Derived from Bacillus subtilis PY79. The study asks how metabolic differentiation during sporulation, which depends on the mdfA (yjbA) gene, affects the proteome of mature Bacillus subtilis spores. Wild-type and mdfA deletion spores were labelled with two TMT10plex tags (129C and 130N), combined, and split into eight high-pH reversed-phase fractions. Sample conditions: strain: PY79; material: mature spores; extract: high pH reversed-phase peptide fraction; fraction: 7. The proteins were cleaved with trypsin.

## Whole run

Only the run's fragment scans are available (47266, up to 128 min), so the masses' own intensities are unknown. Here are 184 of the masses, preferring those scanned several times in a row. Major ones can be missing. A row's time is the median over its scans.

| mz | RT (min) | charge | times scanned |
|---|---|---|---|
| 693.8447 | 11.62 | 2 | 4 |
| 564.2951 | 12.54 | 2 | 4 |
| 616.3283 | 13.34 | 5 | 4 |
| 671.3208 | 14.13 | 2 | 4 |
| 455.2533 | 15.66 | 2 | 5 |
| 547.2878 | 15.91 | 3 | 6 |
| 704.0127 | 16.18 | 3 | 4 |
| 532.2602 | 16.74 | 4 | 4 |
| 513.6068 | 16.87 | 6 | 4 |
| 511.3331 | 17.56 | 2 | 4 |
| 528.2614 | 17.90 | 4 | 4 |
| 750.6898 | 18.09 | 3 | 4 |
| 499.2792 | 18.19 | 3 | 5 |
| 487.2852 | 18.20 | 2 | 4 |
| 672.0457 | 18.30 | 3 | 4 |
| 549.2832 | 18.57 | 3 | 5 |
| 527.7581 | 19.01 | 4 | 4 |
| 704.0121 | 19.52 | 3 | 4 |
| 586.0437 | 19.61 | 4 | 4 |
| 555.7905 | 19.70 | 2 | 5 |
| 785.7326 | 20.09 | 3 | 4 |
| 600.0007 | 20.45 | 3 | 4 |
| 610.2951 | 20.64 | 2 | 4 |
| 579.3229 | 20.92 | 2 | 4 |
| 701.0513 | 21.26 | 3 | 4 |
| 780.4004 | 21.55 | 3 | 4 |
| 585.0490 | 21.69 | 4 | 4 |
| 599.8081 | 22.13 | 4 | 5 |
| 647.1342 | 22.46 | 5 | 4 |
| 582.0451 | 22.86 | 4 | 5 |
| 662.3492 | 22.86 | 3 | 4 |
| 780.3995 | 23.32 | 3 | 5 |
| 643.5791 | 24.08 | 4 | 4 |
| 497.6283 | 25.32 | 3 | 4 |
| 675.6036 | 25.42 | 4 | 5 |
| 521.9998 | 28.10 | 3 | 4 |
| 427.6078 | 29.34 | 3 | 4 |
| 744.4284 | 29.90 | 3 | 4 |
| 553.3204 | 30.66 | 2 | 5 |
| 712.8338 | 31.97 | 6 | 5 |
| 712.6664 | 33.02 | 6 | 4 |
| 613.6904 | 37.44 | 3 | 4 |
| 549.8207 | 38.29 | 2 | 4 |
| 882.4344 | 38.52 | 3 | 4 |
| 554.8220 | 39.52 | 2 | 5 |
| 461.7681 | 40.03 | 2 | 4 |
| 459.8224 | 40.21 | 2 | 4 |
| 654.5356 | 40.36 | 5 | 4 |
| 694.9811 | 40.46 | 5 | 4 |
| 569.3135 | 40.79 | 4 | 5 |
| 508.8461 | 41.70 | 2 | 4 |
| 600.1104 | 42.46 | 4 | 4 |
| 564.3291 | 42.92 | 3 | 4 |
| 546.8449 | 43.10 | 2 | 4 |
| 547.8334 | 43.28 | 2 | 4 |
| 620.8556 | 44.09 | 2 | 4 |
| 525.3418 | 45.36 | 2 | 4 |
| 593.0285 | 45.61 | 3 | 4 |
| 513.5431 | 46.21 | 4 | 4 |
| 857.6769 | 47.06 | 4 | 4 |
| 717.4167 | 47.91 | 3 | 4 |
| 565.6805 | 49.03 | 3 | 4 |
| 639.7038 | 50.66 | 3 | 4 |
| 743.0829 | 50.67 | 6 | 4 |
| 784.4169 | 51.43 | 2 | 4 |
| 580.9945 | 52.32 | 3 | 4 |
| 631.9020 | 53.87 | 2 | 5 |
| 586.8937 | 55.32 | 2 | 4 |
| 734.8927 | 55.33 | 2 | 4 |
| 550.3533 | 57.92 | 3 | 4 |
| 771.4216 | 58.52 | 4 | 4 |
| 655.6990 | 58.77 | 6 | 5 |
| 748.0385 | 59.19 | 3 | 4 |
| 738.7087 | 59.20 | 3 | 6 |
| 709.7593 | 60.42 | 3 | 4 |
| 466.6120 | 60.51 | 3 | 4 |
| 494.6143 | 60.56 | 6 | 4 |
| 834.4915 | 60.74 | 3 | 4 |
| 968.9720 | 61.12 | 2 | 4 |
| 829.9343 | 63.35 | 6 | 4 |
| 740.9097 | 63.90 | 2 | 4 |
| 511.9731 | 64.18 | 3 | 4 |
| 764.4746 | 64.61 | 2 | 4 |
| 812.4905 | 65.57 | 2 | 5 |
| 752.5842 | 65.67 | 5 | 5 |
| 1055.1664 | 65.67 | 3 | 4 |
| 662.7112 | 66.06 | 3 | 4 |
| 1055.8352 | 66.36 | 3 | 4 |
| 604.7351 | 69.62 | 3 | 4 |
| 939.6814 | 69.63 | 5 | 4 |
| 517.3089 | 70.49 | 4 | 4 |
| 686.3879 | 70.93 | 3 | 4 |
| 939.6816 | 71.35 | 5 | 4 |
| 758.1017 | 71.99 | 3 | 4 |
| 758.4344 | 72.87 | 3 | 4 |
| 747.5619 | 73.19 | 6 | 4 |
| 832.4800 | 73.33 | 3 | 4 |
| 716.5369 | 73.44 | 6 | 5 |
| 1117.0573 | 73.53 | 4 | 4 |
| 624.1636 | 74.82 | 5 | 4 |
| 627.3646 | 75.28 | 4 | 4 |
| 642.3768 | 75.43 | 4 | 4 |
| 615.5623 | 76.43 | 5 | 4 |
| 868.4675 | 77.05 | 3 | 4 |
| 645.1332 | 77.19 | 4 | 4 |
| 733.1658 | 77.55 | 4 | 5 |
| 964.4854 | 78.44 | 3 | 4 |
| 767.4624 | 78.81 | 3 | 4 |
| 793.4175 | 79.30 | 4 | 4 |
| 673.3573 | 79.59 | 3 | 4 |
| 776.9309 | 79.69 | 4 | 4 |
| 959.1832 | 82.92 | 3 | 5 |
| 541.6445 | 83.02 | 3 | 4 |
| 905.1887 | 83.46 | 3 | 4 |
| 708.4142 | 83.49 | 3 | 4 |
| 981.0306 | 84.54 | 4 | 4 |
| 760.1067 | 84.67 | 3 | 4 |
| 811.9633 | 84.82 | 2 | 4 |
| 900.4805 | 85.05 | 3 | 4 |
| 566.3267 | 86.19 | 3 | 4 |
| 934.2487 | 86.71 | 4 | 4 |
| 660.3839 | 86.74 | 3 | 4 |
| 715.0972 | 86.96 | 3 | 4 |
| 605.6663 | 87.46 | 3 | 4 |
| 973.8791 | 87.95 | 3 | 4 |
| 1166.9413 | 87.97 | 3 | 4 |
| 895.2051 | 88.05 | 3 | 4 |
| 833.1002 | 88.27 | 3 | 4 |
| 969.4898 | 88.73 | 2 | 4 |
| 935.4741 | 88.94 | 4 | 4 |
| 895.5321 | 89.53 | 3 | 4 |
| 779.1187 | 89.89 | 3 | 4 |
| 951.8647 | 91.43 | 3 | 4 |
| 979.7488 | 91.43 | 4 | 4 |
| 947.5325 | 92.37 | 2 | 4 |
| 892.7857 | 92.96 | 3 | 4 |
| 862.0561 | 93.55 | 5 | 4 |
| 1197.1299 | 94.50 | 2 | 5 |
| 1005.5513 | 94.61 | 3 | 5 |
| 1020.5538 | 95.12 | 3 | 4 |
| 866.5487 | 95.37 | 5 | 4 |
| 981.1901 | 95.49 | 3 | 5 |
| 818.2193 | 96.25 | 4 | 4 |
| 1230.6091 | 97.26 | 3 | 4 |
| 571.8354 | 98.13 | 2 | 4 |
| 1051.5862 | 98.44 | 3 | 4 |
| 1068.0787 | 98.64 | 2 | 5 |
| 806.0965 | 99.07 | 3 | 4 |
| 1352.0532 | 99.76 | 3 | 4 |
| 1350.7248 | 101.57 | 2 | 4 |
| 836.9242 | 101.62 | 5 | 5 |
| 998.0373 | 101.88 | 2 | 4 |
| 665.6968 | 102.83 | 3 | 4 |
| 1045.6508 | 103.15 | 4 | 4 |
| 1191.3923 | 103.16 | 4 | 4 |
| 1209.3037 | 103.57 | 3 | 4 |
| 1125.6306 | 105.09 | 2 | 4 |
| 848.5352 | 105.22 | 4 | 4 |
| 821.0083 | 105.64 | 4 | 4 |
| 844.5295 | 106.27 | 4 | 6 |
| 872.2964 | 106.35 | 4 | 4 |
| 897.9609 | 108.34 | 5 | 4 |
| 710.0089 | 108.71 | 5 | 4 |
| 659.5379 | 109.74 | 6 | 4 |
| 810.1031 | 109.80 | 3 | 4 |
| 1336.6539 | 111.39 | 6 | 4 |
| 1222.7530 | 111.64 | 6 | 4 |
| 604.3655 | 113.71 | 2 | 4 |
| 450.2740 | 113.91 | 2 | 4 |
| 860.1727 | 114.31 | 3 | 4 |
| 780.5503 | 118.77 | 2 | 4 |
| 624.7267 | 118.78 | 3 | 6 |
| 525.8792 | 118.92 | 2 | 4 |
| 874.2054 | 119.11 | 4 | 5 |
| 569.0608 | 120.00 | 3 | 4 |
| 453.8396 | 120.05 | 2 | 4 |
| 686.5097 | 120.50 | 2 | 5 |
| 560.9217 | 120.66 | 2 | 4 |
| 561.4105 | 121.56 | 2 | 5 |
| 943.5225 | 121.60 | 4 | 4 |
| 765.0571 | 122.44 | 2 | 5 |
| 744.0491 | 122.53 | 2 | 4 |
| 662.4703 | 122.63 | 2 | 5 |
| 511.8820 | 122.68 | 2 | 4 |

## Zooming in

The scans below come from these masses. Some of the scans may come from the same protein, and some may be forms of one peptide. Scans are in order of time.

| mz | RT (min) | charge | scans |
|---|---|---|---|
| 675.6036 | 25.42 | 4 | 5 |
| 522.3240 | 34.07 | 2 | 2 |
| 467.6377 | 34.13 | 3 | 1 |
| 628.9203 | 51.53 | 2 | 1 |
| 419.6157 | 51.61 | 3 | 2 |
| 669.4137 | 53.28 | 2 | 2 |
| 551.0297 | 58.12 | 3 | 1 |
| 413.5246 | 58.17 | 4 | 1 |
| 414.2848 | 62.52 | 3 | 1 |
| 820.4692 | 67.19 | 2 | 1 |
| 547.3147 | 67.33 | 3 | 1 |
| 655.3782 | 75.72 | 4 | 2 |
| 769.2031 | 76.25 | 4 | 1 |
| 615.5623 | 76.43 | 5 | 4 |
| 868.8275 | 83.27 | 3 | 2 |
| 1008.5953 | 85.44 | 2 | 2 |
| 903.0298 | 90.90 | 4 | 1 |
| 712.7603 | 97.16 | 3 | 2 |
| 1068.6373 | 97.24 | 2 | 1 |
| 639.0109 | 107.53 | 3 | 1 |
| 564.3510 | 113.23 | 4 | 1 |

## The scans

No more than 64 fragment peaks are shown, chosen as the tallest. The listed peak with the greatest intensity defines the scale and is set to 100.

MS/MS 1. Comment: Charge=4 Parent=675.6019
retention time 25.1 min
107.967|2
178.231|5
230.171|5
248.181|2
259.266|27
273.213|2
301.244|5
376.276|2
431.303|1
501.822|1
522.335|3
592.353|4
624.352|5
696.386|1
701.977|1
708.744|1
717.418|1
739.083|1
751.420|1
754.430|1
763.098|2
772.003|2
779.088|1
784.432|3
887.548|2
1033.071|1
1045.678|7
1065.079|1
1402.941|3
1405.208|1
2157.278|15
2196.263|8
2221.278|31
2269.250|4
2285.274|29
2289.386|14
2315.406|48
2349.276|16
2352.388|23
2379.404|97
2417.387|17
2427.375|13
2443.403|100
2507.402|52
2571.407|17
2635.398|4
Match: no confident match

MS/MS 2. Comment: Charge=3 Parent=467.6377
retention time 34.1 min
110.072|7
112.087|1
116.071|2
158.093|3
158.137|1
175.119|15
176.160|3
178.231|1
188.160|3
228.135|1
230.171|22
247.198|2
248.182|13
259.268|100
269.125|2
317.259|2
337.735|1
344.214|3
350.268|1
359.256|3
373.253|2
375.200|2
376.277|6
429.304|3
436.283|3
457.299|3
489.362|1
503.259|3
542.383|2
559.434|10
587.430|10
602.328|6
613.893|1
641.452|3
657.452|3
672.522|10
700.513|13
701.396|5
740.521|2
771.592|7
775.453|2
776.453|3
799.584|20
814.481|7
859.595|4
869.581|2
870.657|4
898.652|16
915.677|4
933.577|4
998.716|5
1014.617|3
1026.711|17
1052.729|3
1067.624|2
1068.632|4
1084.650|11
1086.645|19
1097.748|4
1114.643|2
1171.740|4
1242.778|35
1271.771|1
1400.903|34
Match: [TMT6plex]-K[TMT6plex]IVVQAER
Confidence: firm, 99%
Source protein: Spore coat protein E (cotE, P14016)
Assignments:
ion	m/z
p	1400.903
tag ion	230.171
b3	799.584
b5	1026.711
b4	898.652
y1	175.119
b2	700.513
a2	672.522
a1	559.434
b1	587.430
a3	771.592
y7	814.481
y5	602.328
y6	701.396
a5	998.716
b6	1097.748
a4	870.657
y1-NH3	158.093
y4	503.259
y3	375.200
b7²⁺	613.893
imm. R-NH3	112.087

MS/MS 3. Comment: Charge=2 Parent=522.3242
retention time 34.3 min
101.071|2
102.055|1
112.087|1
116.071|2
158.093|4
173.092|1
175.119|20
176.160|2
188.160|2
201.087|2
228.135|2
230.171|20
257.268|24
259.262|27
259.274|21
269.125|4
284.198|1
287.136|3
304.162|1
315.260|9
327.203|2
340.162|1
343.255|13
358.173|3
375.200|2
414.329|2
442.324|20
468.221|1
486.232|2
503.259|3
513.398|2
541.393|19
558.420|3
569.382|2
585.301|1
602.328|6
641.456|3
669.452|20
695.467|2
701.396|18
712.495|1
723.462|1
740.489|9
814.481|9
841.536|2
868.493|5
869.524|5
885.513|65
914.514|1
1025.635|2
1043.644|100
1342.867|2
Compared with scan 2, the neutral mass is about 357.26 Da lighter. The peaks in common include scan 2's y1, y3, y4, y5 and y6. Shifted by that mass: scan 2's b2 to 343.255 (b1 here), b3 to 442.324 (b2 here), b4 to 541.393 (b3 here), b5 to 669.452 (b4 here), b6 to 740.489 (b5 here).
Match: [TMT6plex]-IVVQAER
Confidence: firm, 99%
Source protein: Spore coat protein E (cotE, P14016)
Assignments:
ion	m/z
p	1043.644
y1	175.119
b4	669.452
tag ion	230.171
b2	442.324
b3	541.393
y6	701.396
b1	343.255
b5	740.489
a1	315.260
y5	602.328
b6	869.524
y1-NH3	158.093
y3-NH3	358.173
a4	641.456
y2-NH3	287.136
y4	503.259
y3	375.200
y4-NH3	486.232
VVQ internal	327.203
imm. Q	101.071
a6	841.536
a3	513.398
a2	414.329
b5-NH3	723.462
imm. E	102.055
imm. R-NH3	112.087
y2	304.162
a5	712.495
y5-NH3	585.301

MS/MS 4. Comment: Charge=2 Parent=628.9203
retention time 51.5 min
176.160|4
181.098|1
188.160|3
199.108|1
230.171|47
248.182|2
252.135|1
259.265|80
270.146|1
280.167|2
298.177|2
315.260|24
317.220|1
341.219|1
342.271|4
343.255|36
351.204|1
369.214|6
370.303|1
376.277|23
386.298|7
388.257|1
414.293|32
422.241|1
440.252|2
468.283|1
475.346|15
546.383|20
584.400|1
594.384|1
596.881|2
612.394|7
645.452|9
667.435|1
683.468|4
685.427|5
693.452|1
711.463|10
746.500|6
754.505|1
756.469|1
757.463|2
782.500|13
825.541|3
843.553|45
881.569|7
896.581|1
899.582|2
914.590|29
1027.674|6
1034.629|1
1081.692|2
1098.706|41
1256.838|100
Match: [TMT6plex]-IAPTVAVK[TMT6plex]
Confidence: firm, 99%
Source protein: Iron(3+)-hydroxamate-binding protein FhuD (fhuD, P37580)
Assignments:
ion	m/z
p	1256.838
tag ion	230.171
y6	843.553
b1	343.255
b2	414.293
y7	914.590
a1	315.260
y1	376.277
y3	546.383
y2	475.346
b6	782.500
b5	711.463
y4	645.452
b4	612.394
a2	386.298
b7	881.569
APTV internal	369.214
y5	746.500
a5	683.468
y6-H2O	825.541
PTV-H2O internal	280.167
PTV internal	298.177
a4	584.400
a6	754.505
APT internal	270.146
b4-H2O	594.384
APT-H2O internal	252.135
PTVAV internal	468.283
PT-H2O internal	181.098
b5-H2O	693.452
PT internal	199.108
y7-H2O	896.581

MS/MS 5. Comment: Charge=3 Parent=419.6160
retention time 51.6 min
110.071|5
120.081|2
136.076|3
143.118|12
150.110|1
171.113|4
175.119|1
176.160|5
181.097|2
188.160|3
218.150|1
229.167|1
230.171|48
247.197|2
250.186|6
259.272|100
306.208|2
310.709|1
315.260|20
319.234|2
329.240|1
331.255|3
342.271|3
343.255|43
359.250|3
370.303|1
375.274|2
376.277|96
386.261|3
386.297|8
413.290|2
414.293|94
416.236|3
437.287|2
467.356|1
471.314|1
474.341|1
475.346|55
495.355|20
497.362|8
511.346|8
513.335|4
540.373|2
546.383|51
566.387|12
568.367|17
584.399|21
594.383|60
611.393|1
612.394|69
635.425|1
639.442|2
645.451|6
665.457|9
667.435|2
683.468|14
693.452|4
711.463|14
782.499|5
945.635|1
The same neutral mass as scan 4, in a different charge state and at about the same time. Recurring here: that scan's b2, b4, b5, b6, y1, y2, y3 and y4.
Match: [TMT6plex]-IAPTVAVK[TMT6plex]
Confidence: firm, 99%
Source protein: Iron(3+)-hydroxamate-binding protein FhuD (fhuD, P37580)
Assignments:
ion	m/z
y1	376.277
b2	414.293
b4	612.394
b4-H2O	594.383
y2	475.346
y3	546.383
tag ion	230.171
b1	343.255
a4	584.399
a1	315.260
b5	711.463
a5	683.468
VA-CO internal	143.118
a2	386.297
b3	511.346
y4	645.451
b6	782.499
VA internal	171.113
b5-H2O	693.452
y1-NH3	359.250

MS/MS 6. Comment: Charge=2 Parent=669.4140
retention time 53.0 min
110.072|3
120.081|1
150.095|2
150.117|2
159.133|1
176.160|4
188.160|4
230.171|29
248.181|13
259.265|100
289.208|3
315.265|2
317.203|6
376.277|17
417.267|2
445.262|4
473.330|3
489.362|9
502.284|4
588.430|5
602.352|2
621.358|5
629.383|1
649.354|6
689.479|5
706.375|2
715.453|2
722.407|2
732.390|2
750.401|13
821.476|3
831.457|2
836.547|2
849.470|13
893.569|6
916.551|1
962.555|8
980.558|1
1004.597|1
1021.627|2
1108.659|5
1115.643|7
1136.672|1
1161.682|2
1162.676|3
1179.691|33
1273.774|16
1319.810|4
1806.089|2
Match: [TMT6plex]-SQGFTVIK[TMT6plex]
Confidence: firm, 99%
Source protein: Methionine aminopeptidase 2 (mapB, O34484)
Assignments:
ion	m/z
tag ion	230.171
y1	376.277
b5	750.401
b6	849.470
y2	489.362
b7	962.555
b4	649.354
b1	317.203
y6	893.569
y4	689.479
a4	621.358
y3	588.430
b2	445.262
b3	502.284
a6	821.476
a1	289.208
b5-H2O	732.390
a5	722.407
b6-H2O	831.457
y5	836.547
y7	1021.627
a2	417.267
y7-NH3	1004.597
imm. F	120.081

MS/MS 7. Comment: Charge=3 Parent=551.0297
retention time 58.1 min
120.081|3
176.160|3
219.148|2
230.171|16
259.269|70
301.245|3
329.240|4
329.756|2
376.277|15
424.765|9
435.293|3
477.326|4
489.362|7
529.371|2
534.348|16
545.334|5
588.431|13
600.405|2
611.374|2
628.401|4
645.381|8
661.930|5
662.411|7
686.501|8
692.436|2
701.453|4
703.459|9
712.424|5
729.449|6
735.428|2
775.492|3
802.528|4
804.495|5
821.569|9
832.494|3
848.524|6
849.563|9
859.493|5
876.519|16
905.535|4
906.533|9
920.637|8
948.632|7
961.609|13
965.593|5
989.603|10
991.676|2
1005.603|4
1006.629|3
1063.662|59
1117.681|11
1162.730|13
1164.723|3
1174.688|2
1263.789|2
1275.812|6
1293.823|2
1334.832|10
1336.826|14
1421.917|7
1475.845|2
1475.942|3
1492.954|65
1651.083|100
Match: [TMT6plex]-VK[TMT6plex]YVDVIK[TMT6plex]
Confidence: firm, 99%
Source protein: Spore coat protein E (cotE, P14016)
Assignments:
ion	m/z
p	1651.083
b5	1063.662
tag ion	230.171
y1	376.277
y3	588.431
b6	1162.730
b3	849.563
y4	703.459
a3	821.569
a4	920.637
b2	686.501
b4	948.632
y2	489.362
b7	1275.812
y7²⁺	661.930
y6	965.593
y5	802.528
b1	329.240
a1	301.245
K[TMT6plex]YVD internal	735.428

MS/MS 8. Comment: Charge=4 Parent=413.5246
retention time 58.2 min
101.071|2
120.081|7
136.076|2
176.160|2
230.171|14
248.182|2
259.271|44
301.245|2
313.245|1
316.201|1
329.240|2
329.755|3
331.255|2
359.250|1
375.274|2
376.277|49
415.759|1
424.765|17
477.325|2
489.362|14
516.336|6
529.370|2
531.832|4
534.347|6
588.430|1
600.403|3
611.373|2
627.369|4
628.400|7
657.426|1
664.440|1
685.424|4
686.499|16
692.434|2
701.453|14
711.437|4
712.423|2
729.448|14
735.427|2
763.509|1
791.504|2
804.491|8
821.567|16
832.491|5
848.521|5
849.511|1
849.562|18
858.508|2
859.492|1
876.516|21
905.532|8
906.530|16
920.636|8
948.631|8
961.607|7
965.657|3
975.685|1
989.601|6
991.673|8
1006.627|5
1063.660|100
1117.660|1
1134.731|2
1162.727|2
The same neutral mass as scan 7, in a different charge state and at about the same time. Shared peaks include that scan's b2, b3, b4, b5, b6, y1, y2 and y3.
Match: [TMT6plex]-VK[TMT6plex]YVDVIK[TMT6plex]
Confidence: firm, 99%
Source protein: Spore coat protein E (cotE, P14016)
Assignments:
ion	m/z
b5	1063.660
y1	376.277
b3	849.562
a3	821.567
b2	686.499
tag ion	230.171
y2	489.362
a4	920.636
b4	948.631
K[TMT6plex]YVD internal	735.427
b1	329.240
a6	1134.731
imm. Y	136.076
b6	1162.727
a1	301.245
y1-NH3	359.250
y3	588.430
Likely interfering peptide: [TMT6plex]-RLETFLQGTK[TMT6plex], charge 4, m/z 413.50; its peaks: y2 477.325, y3 534.347, b3 628.400, b4 729.448, b5 876.516, b6 989.601, b7 1117.660

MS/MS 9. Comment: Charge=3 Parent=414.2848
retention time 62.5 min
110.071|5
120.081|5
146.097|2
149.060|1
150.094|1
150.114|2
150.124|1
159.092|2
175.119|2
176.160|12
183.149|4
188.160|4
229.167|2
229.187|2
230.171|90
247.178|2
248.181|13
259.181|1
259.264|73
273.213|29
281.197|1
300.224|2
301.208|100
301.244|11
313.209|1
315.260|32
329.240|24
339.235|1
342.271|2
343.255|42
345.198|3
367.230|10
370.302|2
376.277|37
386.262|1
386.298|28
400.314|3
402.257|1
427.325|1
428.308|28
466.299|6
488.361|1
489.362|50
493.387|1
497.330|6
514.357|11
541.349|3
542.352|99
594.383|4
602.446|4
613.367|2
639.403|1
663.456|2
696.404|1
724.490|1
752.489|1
Match: [TMT6plex]-VVNPLIK[TMT6plex]
Confidence: firm, 98%
Source protein: Flotillin-like protein FloA (floA, P54466)
Assignments:
ion	m/z
b3	542.352
tag ion	230.171
y2	489.362
y1	376.277
b2	428.308
b1	329.240
a3	514.357
a1	301.244
y3	602.446
a2	400.314
b5	752.489
b4	639.403
a5	724.490

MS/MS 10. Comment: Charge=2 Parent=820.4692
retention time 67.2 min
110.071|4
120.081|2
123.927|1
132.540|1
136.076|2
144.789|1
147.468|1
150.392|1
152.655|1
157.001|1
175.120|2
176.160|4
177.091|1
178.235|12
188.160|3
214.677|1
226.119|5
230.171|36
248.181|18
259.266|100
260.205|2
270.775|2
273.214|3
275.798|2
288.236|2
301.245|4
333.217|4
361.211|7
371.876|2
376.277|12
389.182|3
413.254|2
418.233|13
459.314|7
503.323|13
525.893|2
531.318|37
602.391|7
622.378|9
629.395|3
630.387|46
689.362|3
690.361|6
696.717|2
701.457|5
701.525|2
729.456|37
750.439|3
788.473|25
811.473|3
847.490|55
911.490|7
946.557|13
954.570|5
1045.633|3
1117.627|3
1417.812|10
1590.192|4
Match: [TMT6plex]-MGLVVPQYM[Oxidation]K[TMT6plex]
Confidence: firm, 99%
Source protein: Glycine betaine-binding protein OpuAC (opuAC, P46922)
Assignments:
ion	m/z
y5-CH4SO	847.490
b4	630.387
b3	531.318
b5	729.456
tag ion	230.171
p-CH4SO²⁺	788.473
a3	503.323
b2	418.233
y6-CH4SO	946.557
y1	376.277
y3-CH4SO	622.378
a4	602.391
b1	361.211
y2-CH4SO	459.314
y5	911.490
a5	701.457
b7	954.570
a1	333.217
y4-CH4SO	750.439
y7-CH4SO	1045.633
b8	1117.627
p-H2O²⁺	811.473
PQY internal	389.182
imm. Y	136.076

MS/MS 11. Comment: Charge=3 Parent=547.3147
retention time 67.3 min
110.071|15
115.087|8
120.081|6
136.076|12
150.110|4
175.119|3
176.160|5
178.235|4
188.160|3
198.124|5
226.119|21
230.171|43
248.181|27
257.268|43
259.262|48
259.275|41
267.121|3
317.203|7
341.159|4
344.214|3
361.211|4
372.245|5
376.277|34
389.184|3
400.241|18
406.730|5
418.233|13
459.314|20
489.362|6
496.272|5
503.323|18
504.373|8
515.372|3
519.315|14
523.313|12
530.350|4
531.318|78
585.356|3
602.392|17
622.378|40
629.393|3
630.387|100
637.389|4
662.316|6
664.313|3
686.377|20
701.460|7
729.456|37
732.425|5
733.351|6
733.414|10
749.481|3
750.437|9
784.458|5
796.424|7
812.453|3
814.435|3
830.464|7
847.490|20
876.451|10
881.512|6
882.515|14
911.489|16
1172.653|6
Same neutral mass as scan 10, in a different charge state and at about the same time. Shared peaks include scan 10's b1, b2, b3, b4, b5, y1 and y5.
Match: [TMT6plex]-MGLVVPQYM[Oxidation]K[TMT6plex]
Confidence: firm, 99%
Source protein: Glycine betaine-binding protein OpuAC (opuAC, P46922)
Assignments:
ion	m/z
b4	630.387
b3	531.318
tag ion	230.171
y3-CH4SO	622.378
b5	729.456
y1	376.277
y2-CH4SO	459.314
y5-CH4SO	847.490
y3	686.377
a3	503.323
a4	602.392
y5	911.489
b2	418.233
y2	523.313
imm. Y	136.076
y4-CH4SO	750.437
y4-H2O	796.424
a5	701.460
b1	361.211
y4	814.435
PQY internal	389.184
Likely interfering peptide: [TMT6plex]-NC[Carbamidomethyl]TGAIVGYHPFGGFK[TMT6plex], charge 4, m/z 546.54; its peaks: y4 637.389, b4 662.316, b5 733.351, y5 784.458, y6 881.512

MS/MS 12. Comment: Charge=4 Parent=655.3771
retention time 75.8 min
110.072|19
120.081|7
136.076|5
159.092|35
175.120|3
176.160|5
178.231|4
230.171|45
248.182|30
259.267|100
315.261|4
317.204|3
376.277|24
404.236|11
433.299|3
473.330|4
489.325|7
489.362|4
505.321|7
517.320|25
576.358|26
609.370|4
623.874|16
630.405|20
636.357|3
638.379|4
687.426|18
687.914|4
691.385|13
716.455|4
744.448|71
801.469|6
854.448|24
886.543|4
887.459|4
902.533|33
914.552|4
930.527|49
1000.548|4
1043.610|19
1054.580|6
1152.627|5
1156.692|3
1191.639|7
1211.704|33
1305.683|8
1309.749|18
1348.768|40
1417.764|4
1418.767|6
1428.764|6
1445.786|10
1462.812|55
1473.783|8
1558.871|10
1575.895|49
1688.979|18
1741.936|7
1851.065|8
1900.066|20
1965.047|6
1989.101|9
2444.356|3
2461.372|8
Match: [TMT6plex]-SSILGGWIINHK[TMT6plex]YDAEK[TMT6plex]
Confidence: firm, 99%
Source protein: Spore coat protein E (cotE, P14016)
Assignments:
ion	m/z
b6	744.448
y8	1462.812
y9	1575.895
b7	930.527
tag ion	230.171
y7	1348.768
imm. W	159.092
a7	902.533
y6	1211.704
y3	576.358
b3	517.320
y5	854.448
y1	376.277
b4	630.405
b8	1043.610
imm. H	110.072
b5	687.426
p²⁺	1309.749
y10	1688.979
y4	691.385
b2	404.236
y9-NH3	1558.871
y8-NH3	1445.786
y13	1989.101
a3	489.325
y2	505.321
imm. Y	136.076
NHK[TMT6plex] internal	609.370
a6	716.455
K[TMT6plex]YD internal	636.357
b1	317.204
b9	1156.692

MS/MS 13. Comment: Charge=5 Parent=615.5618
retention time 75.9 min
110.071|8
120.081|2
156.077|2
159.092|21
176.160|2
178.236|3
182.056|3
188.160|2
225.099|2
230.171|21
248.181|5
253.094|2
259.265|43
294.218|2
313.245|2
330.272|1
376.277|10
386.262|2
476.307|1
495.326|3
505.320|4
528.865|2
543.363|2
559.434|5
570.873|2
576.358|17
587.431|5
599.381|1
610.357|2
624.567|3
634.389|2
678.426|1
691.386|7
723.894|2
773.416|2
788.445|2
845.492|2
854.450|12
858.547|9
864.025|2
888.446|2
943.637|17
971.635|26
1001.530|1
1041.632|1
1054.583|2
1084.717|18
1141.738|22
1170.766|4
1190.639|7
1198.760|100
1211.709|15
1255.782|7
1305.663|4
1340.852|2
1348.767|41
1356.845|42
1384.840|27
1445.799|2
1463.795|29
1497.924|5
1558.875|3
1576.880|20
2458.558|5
Relative to scan 12, the neutral mass is about 455.29 Da heavier. Recurring here: scan 12's y1, y2, y3, y4, y5, y6 and y7.
Match: [TMT6plex]-K[TMT6plex]PSSILGGWIIN[Deamidated]HK[TMT6plex]YDAEK[TMT6plex]
Confidence: firm, 98%
Source protein: Spore coat protein E (cotE, P14016)
Assignments:
ion	m/z
b8	1198.760
a9	1356.845
y7	1348.767
y8	1463.795
b9	1384.840
b5	971.635
b7	1141.738
imm. W	159.092
tag ion	230.171
y9	1576.880
b6	1084.717
a5	943.637
y3	576.358
y6	1211.709
y5	854.450
y1	376.277
b4	858.547
imm. H	110.071
y4	691.386
a1	559.434
b1	587.431
b10	1497.924
y2	505.320
a8	1170.766
y9-H2O	1558.875
HK[TMT6plex] internal	495.326
b3²⁺	386.262
b1²⁺	294.218
N[Deamidated]HK[TMT6plex]Y internal	773.416
N[Deamidated]HK[TMT6plex] internal	610.357
N[Deamidated]H internal	253.094
N[Deamidated]H-CO internal	225.099
y10²⁺	845.492
y8-NH3²⁺	723.894

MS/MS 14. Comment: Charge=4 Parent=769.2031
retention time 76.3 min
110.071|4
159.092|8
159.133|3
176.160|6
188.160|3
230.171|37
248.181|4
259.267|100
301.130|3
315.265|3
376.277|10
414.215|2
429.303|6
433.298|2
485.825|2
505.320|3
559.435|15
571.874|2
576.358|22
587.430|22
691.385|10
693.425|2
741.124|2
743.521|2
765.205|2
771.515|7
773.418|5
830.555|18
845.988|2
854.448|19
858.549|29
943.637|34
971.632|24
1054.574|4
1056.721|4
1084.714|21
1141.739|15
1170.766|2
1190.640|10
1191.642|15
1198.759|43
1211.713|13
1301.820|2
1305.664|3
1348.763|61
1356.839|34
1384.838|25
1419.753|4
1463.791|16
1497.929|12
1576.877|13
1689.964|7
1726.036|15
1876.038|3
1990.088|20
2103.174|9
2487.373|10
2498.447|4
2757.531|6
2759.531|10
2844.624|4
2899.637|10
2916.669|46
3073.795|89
The same neutral mass as scan 13, at another charge and at about the same time. The peaks in common include scan 13's y2, y3, y4, y5, y6, y7, y8 and y9.
Match: [TMT6plex]-K[TMT6plex]PSSILGGWIIN[Deamidated]HK[TMT6plex]YDAEK[TMT6plex]
Confidence: firm, 99%
Source protein: Spore coat protein E (cotE, P14016)
Assignments:
ion	m/z
p	3073.795
y7	1348.763
b8	1198.759
tag ion	230.171
a5	943.637
a9	1356.839
b4	858.549
b9	1384.838
b5	971.632
b1	587.430
y3	576.358
b6	1084.714
y13	1990.088
y5	854.448
a4	830.555
y8	1463.791
a1	559.435
b12	1726.036
b7	1141.739
y9	1576.877
y6	1211.713
b10	1497.929
y18	2487.373
y1	376.277
y4	691.385
y14	2103.174
imm. W	159.092
y10	1689.964
b3	771.515
N[Deamidated]HK[TMT6plex]Y internal	773.418
imm. H	110.071
a6	1056.721
b16	2498.447
y2	505.320
GGW internal	301.130
y11	1876.038
LGGW internal	414.215
a8	1170.766
a3	743.521

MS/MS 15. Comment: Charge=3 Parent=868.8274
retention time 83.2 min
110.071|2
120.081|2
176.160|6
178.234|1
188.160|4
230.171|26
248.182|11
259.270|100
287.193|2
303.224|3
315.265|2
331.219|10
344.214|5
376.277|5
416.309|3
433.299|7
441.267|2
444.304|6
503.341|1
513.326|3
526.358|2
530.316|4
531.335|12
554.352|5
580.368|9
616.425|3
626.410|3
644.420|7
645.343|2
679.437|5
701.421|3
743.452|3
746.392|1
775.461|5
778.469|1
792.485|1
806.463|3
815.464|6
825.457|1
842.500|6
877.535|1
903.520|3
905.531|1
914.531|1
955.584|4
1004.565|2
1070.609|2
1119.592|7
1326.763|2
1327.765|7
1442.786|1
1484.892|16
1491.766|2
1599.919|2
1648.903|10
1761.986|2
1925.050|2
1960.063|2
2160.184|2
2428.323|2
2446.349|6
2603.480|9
Match: [TMT6plex]-TISIMQTN[Deamidated]GK[TMT6plex]DIYVFGK[TMT6plex] isolated at M+1
Confidence: good, 90%
Source protein: Iron(3+)-hydroxamate-binding protein FhuD (fhuD, P37580)
Assignments:
ion	m/z
tag ion	230.171
y9	1484.892
b3	531.335
b1	331.219
b11	1648.903
y3	580.368
p	2603.480
b4	644.420
b8	1119.592
y2	433.299
y5	842.500
b2	444.304
y4	679.437
b5	775.461
y1	376.277
y6	955.584
N[Deamidated]GK[TMT6plex] internal	530.316
b6	903.520
a1	303.224
a4	616.425
a2	416.309
b3-H2O	513.326
b4-H2O	626.410
imm. F	120.081
y7	1070.609
y10	1599.919
b13	1925.050
b7	1004.565
y15	2160.184
b12	1761.986
N[Deamidated]GK[TMT6plex]D internal	645.343
y13	1960.063
a3	503.341

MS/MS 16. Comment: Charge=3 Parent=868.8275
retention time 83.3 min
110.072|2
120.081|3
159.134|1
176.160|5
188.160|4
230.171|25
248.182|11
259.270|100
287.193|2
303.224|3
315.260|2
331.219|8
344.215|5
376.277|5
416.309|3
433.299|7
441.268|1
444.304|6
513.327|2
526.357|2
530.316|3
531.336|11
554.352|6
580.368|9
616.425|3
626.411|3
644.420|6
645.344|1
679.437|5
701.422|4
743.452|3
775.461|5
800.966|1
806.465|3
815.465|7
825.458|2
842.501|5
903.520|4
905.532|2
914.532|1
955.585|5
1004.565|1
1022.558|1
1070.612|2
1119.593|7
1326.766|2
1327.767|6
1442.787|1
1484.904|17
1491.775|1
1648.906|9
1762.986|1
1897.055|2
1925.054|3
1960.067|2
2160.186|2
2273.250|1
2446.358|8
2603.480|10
Match: [TMT6plex]-TISIMQTN[Deamidated]GK[TMT6plex]DIYVFGK[TMT6plex] isolated at M+1
Confidence: good, 90%
Source protein: Iron(3+)-hydroxamate-binding protein FhuD (fhuD, P37580)
Assignments:
ion	m/z
tag ion	230.171
y9	1484.904
b3	531.336
p	2603.480
y3	580.368
b11	1648.906
b1	331.219
b8	1119.593
y2	433.299
b4	644.420
b2	444.304
b5	775.461
y5	842.501
y1	376.277
y4	679.437
y6	955.585
b6	903.520
a1	303.224
N[Deamidated]GK[TMT6plex] internal	530.316
b13	1925.054
b4-H2O	626.411
imm. F	120.081
a4	616.425
a2	416.309
b3-H2O	513.327
y7	1070.612
y13	1960.067
a13	1897.055
y15	2160.186
N[Deamidated]GK[TMT6plex]D internal	645.344
b7	1004.565
y16	2273.250

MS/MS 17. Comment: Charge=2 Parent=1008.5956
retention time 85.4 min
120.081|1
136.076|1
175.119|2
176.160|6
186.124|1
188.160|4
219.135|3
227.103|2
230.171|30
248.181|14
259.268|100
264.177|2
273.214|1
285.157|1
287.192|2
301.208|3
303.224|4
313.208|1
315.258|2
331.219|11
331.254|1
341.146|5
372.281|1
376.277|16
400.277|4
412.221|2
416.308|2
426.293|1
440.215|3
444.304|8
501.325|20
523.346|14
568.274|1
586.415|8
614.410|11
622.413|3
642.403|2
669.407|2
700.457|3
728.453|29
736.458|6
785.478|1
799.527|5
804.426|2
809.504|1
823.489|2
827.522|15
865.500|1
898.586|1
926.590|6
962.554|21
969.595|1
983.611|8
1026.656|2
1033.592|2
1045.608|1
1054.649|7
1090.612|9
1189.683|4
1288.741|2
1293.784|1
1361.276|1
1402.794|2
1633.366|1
Match: [TMT6plex]-TLGINVVGAPENVFK[TMT6plex]
Confidence: firm, 99%
Source protein: Iron(3+)-hydroxamate-binding protein FhuD (fhuD, P37580)
Assignments:
ion	m/z
tag ion	230.171
b5	728.453
y6	962.554
b3	501.325
y1	376.277
b6	827.522
y2	523.346
b1	331.219
b4	614.410
y8	1090.612
b2	444.304
b8	983.611
a4	586.415
b9	1054.649
b7	926.590
y4	736.458
PEN internal	341.146
a6	799.527
a1	303.224
y9	1189.683
y3	622.413
a5	700.457
PENV internal	440.215
a2	416.308
y7	1033.592
PE internal	227.103
a9	1026.656
y10	1288.741
y11	1402.794
b6-H2O	809.504
GIN internal	285.157
b2-H2O	426.293
imm. F	120.081
y5	865.500

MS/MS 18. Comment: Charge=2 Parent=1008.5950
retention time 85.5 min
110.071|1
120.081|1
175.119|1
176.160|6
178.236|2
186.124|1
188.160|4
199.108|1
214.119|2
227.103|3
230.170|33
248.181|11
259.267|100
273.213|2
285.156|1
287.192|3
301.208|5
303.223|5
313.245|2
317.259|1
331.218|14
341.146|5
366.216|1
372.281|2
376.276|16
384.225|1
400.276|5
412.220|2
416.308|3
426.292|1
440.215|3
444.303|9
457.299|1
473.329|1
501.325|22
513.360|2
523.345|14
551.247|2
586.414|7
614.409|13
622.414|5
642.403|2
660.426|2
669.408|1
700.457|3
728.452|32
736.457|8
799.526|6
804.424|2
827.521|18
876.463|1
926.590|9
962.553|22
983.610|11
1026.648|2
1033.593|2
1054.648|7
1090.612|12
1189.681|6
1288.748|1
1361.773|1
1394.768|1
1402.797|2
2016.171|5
The same precursor as scan 17 and at about the same time. The peaks in common include that scan's y3, y4, y6, y7, y8, y9, y10 and y11.
Match: [TMT6plex]-TLGINVVGAPENVFK[TMT6plex]
Confidence: firm, 99%
Source protein: Iron(3+)-hydroxamate-binding protein FhuD (fhuD, P37580)
Assignments:
ion	m/z
tag ion	230.170
b5	728.452
y6	962.553
b3	501.325
b6	827.521
y1	376.276
y2	523.345
b1	331.218
b4	614.409
y8	1090.612
b8	983.610
b7	926.590
b2	444.303
y4	736.457
b9	1054.648
a4	586.414
a6	799.526
y9	1189.681
PEN internal	341.146
a1	303.223
y3	622.414
a5	700.457
PENV internal	440.215
a2	416.308
PE internal	227.103
y7	1033.593
a9	1026.648
y11	1402.797
NV internal	214.119
GIN internal	285.156
NV-CO internal	186.124
y10	1288.748
a3	473.329
b2-H2O	426.292
PE-CO internal	199.108
imm. F	120.081
GINV internal	384.225

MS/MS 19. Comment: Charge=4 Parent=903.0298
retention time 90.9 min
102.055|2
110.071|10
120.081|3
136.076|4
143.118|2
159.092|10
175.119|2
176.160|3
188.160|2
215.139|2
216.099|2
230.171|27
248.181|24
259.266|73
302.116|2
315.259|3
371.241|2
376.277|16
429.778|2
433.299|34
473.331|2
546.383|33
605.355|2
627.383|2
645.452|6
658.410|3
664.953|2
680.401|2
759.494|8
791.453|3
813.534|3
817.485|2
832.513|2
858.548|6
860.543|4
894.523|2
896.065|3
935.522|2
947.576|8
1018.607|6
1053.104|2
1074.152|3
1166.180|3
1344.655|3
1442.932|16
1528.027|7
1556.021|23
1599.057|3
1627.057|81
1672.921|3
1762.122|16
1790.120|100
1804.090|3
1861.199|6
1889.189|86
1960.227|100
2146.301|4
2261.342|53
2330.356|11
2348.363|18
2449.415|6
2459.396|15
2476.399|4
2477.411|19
Match: [TMT6plex]-VK[TMT6plex]GDK[TMT6plex]INLAYVAWDSEIASTNVIGK[TMT6plex] isolated at M+1
Confidence: firm, 99%
Source protein: Glycine betaine-binding protein OpuAC (opuAC, P46922)
Assignments:
ion	m/z
b12	1960.227
b10	1790.120
b11	1889.189
b9	1627.057
b14	2261.342
y2	433.299
y3	546.383
tag ion	230.171
b8	1556.021
b16	2477.411
b15	2348.363
a10	1762.122
y1	376.277
b7	1442.932
b16-H2O	2459.396
b15-H2O	2330.356
imm. W	159.092
y5	759.494
y7	947.576
a8	1528.027
a16	2449.415
b4	858.548
y8	1018.607
y4	645.452
a11	1861.199
b13	2146.301
imm. Y	136.076
y6	860.543
b15-NH3²⁺	1166.180
a9	1599.057
TN internal	216.099
imm. E	102.055
b4²⁺	429.778
b6²⁺	664.953
WD internal	302.116

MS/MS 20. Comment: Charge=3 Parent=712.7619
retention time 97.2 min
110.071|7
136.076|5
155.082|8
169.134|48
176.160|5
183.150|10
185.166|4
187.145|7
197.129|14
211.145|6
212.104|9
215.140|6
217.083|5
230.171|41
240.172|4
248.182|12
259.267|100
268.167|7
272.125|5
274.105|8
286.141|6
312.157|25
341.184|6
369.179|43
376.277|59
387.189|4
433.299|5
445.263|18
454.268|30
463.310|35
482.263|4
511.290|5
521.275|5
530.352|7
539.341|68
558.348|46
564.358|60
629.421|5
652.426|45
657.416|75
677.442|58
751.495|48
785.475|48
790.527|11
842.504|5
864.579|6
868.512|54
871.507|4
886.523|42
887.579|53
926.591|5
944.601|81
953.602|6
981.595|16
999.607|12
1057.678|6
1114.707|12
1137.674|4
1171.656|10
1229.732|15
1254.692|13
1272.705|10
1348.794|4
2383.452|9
Match: [TMT6plex]-SQLVQTIGN[Deamidated]TIVLYK[TMT6plex]
Confidence: firm, 98%
Source protein: Probable RNA-binding protein YqeI (yqeI, P54454)
Assignments:
ion	m/z
b4	657.416
y2	539.341
y1	376.277
b6-H2O	868.512
y4	751.495
b5	785.475
b3	558.348
y3	652.426
b6	886.523
tag ion	230.171
b2	445.263
b7-H2O	981.595
TI-H2O internal	197.129
b10-H2O	1254.692
b7	999.607
b9	1171.656
b10	1272.705
GN[Deamidated]T internal	274.105
a3	530.352
TI-CO internal	187.145
y5	864.579
IGN[Deamidated] internal	286.141
TI internal	215.140
imm. Y	136.076
a4	629.421
N[Deamidated]T internal	217.083
y8	1137.674
TIGN[Deamidated] internal	387.189

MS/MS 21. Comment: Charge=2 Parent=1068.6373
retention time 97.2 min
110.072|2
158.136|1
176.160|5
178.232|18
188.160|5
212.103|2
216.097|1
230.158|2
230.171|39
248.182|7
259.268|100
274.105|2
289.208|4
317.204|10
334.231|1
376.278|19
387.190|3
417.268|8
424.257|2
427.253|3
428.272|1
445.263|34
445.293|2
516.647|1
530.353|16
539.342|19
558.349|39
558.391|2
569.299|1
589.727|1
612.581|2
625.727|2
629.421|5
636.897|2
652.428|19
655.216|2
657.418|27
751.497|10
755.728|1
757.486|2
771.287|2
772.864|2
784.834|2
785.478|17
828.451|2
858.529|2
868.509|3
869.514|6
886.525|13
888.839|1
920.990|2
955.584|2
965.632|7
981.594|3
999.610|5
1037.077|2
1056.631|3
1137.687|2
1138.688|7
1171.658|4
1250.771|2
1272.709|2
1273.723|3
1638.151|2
Same neutral mass as scan 20, in a different charge state and at about the same time. The peaks in common include scan 20's b7, b9, b10, y1, y2, y3, y4 and y8.
Match: [TMT6plex]-SQLVQTIGN[Deamidated]TIVLYK[TMT6plex]
Confidence: firm, 99%
Source protein: Probable RNA-binding protein YqeI (yqeI, P54454)
Assignments:
ion	m/z
tag ion	230.171
b3	558.349
b2	445.263
b4	657.418
y3	652.428
y1	376.278
y2	539.342
b5	785.478
a3	530.353
b6	886.525
b1	317.204
y4	751.497
a2	417.268
y6	965.632
b7	999.610
a4	629.421
b9	1171.658
a1	289.208
b7-H2O	981.594
b2-H2O	427.253
b8	1056.631
b10 13C	1273.723
TIGN[Deamidated] internal	387.190
b6-H2O	868.509
a5	757.486
y8	1137.687
a6	858.529
y9	1250.771
b10	1272.709
GN[Deamidated]T internal	274.105

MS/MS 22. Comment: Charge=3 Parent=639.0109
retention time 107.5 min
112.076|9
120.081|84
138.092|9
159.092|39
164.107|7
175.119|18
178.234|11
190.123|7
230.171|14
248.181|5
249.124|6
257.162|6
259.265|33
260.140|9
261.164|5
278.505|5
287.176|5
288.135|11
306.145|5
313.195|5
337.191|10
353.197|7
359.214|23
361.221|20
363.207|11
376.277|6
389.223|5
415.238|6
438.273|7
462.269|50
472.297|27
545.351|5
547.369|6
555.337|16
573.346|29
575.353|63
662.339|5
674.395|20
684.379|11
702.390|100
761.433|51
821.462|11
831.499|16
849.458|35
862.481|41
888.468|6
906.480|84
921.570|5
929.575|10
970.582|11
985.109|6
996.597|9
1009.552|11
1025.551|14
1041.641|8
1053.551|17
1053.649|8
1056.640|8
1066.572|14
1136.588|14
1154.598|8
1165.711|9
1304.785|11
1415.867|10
Match: [TMT6plex]-ELTEFGFTWLTSVR
Confidence: firm, 99%
Source protein: Uncharacterized protein YvbH (yvbH, O32245)
Assignments:
ion	m/z
b4	702.390
imm. F	120.081
b6	906.480
y5	575.353
y6	761.433
y4	462.269
y7	862.481
imm. W	159.092
b5	849.458
b3	573.346
b2	472.297
b1	359.214
y3	361.221
a4	674.395
y1	175.119
b7	1053.551
b3-H2O	555.337
a7	1025.551
b8-H2O	1136.588
y9	1066.572
tag ion	230.171
TW internal	288.135
y8	1009.552
b4-H2O	684.379
a5	821.462
TW-CO internal	260.140
b8	1154.598
y2-NH3	257.162
FT internal	249.124
b6-H2O	888.468
a3	545.351
GFT internal	306.145

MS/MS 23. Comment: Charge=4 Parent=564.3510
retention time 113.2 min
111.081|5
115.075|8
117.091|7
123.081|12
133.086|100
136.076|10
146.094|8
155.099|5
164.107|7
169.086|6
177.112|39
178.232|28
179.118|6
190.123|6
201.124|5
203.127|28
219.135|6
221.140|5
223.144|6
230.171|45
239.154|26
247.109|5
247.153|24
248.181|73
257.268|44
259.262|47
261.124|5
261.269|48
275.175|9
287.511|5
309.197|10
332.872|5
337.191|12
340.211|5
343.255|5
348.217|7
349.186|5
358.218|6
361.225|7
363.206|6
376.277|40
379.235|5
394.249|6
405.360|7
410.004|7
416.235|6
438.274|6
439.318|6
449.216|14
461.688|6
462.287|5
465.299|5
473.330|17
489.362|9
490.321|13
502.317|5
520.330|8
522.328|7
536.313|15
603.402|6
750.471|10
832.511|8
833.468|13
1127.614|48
Match: unidentified

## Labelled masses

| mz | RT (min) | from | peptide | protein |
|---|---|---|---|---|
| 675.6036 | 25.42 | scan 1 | unassigned | - |
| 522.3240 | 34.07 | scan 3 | [TMT6plex]-IVVQAER | cotE |
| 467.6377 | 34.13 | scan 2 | [TMT6plex]-K[TMT6plex]IVVQAER | cotE |
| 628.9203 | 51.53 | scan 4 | [TMT6plex]-IAPTVAVK[TMT6plex] | fhuD |
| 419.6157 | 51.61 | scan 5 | [TMT6plex]-IAPTVAVK[TMT6plex] | fhuD |
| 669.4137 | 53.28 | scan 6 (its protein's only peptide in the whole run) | [TMT6plex]-SQGFTVIK[TMT6plex] | mapB (rests on one peptide) |
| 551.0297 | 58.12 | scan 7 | [TMT6plex]-VK[TMT6plex]YVDVIK[TMT6plex] | cotE |
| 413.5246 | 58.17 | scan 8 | [TMT6plex]-VK[TMT6plex]YVDVIK[TMT6plex] | cotE |
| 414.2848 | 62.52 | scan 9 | [TMT6plex]-VVNPLIK[TMT6plex] | floA |
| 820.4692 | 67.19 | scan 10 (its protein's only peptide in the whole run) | [TMT6plex]-MGLVVPQYM[Oxidation]K[TMT6plex] | opuAC (rests on one peptide) |
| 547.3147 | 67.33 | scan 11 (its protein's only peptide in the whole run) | [TMT6plex]-MGLVVPQYM[Oxidation]K[TMT6plex] | opuAC (rests on one peptide) |
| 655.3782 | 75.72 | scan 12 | [TMT6plex]-SSILGGWIINHK[TMT6plex]YDAEK[TMT6plex] | cotE |
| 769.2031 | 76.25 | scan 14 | [TMT6plex]-K[TMT6plex]PSSILGGWIIN[Deamidated]HK[TMT6plex]YDAEK[TMT6plex] | cotE |
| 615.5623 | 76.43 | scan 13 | [TMT6plex]-K[TMT6plex]PSSILGGWIIN[Deamidated]HK[TMT6plex]YDAEK[TMT6plex] | cotE |
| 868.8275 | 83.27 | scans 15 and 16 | [TMT6plex]-TISIMQTN[Deamidated]GK[TMT6plex]DIYVFGK[TMT6plex] isolated at M+1 | fhuD |
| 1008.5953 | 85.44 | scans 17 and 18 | [TMT6plex]-TLGINVVGAPENVFK[TMT6plex] | fhuD |
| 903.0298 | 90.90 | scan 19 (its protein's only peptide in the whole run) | [TMT6plex]-VK[TMT6plex]GDK[TMT6plex]INLAYVAWDSEIASTNVIGK[TMT6plex] isolated at M+1 | opuAC (rests on one peptide) |
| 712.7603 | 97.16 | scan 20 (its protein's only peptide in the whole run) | [TMT6plex]-SQLVQTIGN[Deamidated]TIVLYK[TMT6plex] | yqeI (rests on one peptide) |
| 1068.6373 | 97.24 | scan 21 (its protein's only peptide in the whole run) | [TMT6plex]-SQLVQTIGN[Deamidated]TIVLYK[TMT6plex] | yqeI (rests on one peptide) |
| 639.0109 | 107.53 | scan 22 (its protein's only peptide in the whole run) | [TMT6plex]-ELTEFGFTWLTSVR | yvbH (rests on one peptide) |
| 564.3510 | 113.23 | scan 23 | unassigned | - |

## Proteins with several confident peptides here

- Scans 2, 3, 7, 8, 12, 13 and 14: 5 peptides of Spore coat protein E (cotE, P14016). These scans cover residues 31-49, 81-88 and 124-131 of its 181 residues.
- Scans 4, 5, 15, 16, 17 and 18: 3 peptides of Iron(3+)-hydroxamate-binding protein FhuD (fhuD, P37580). These scans cover residues 74-88, 135-142 and 191-207 of its 315 residues.
- Scans 10, 11 and 19: 2 peptides of Glycine betaine-binding protein OpuAC (opuAC, P46922). These scans cover residues 187-211 and 274-283 of its 293 residues.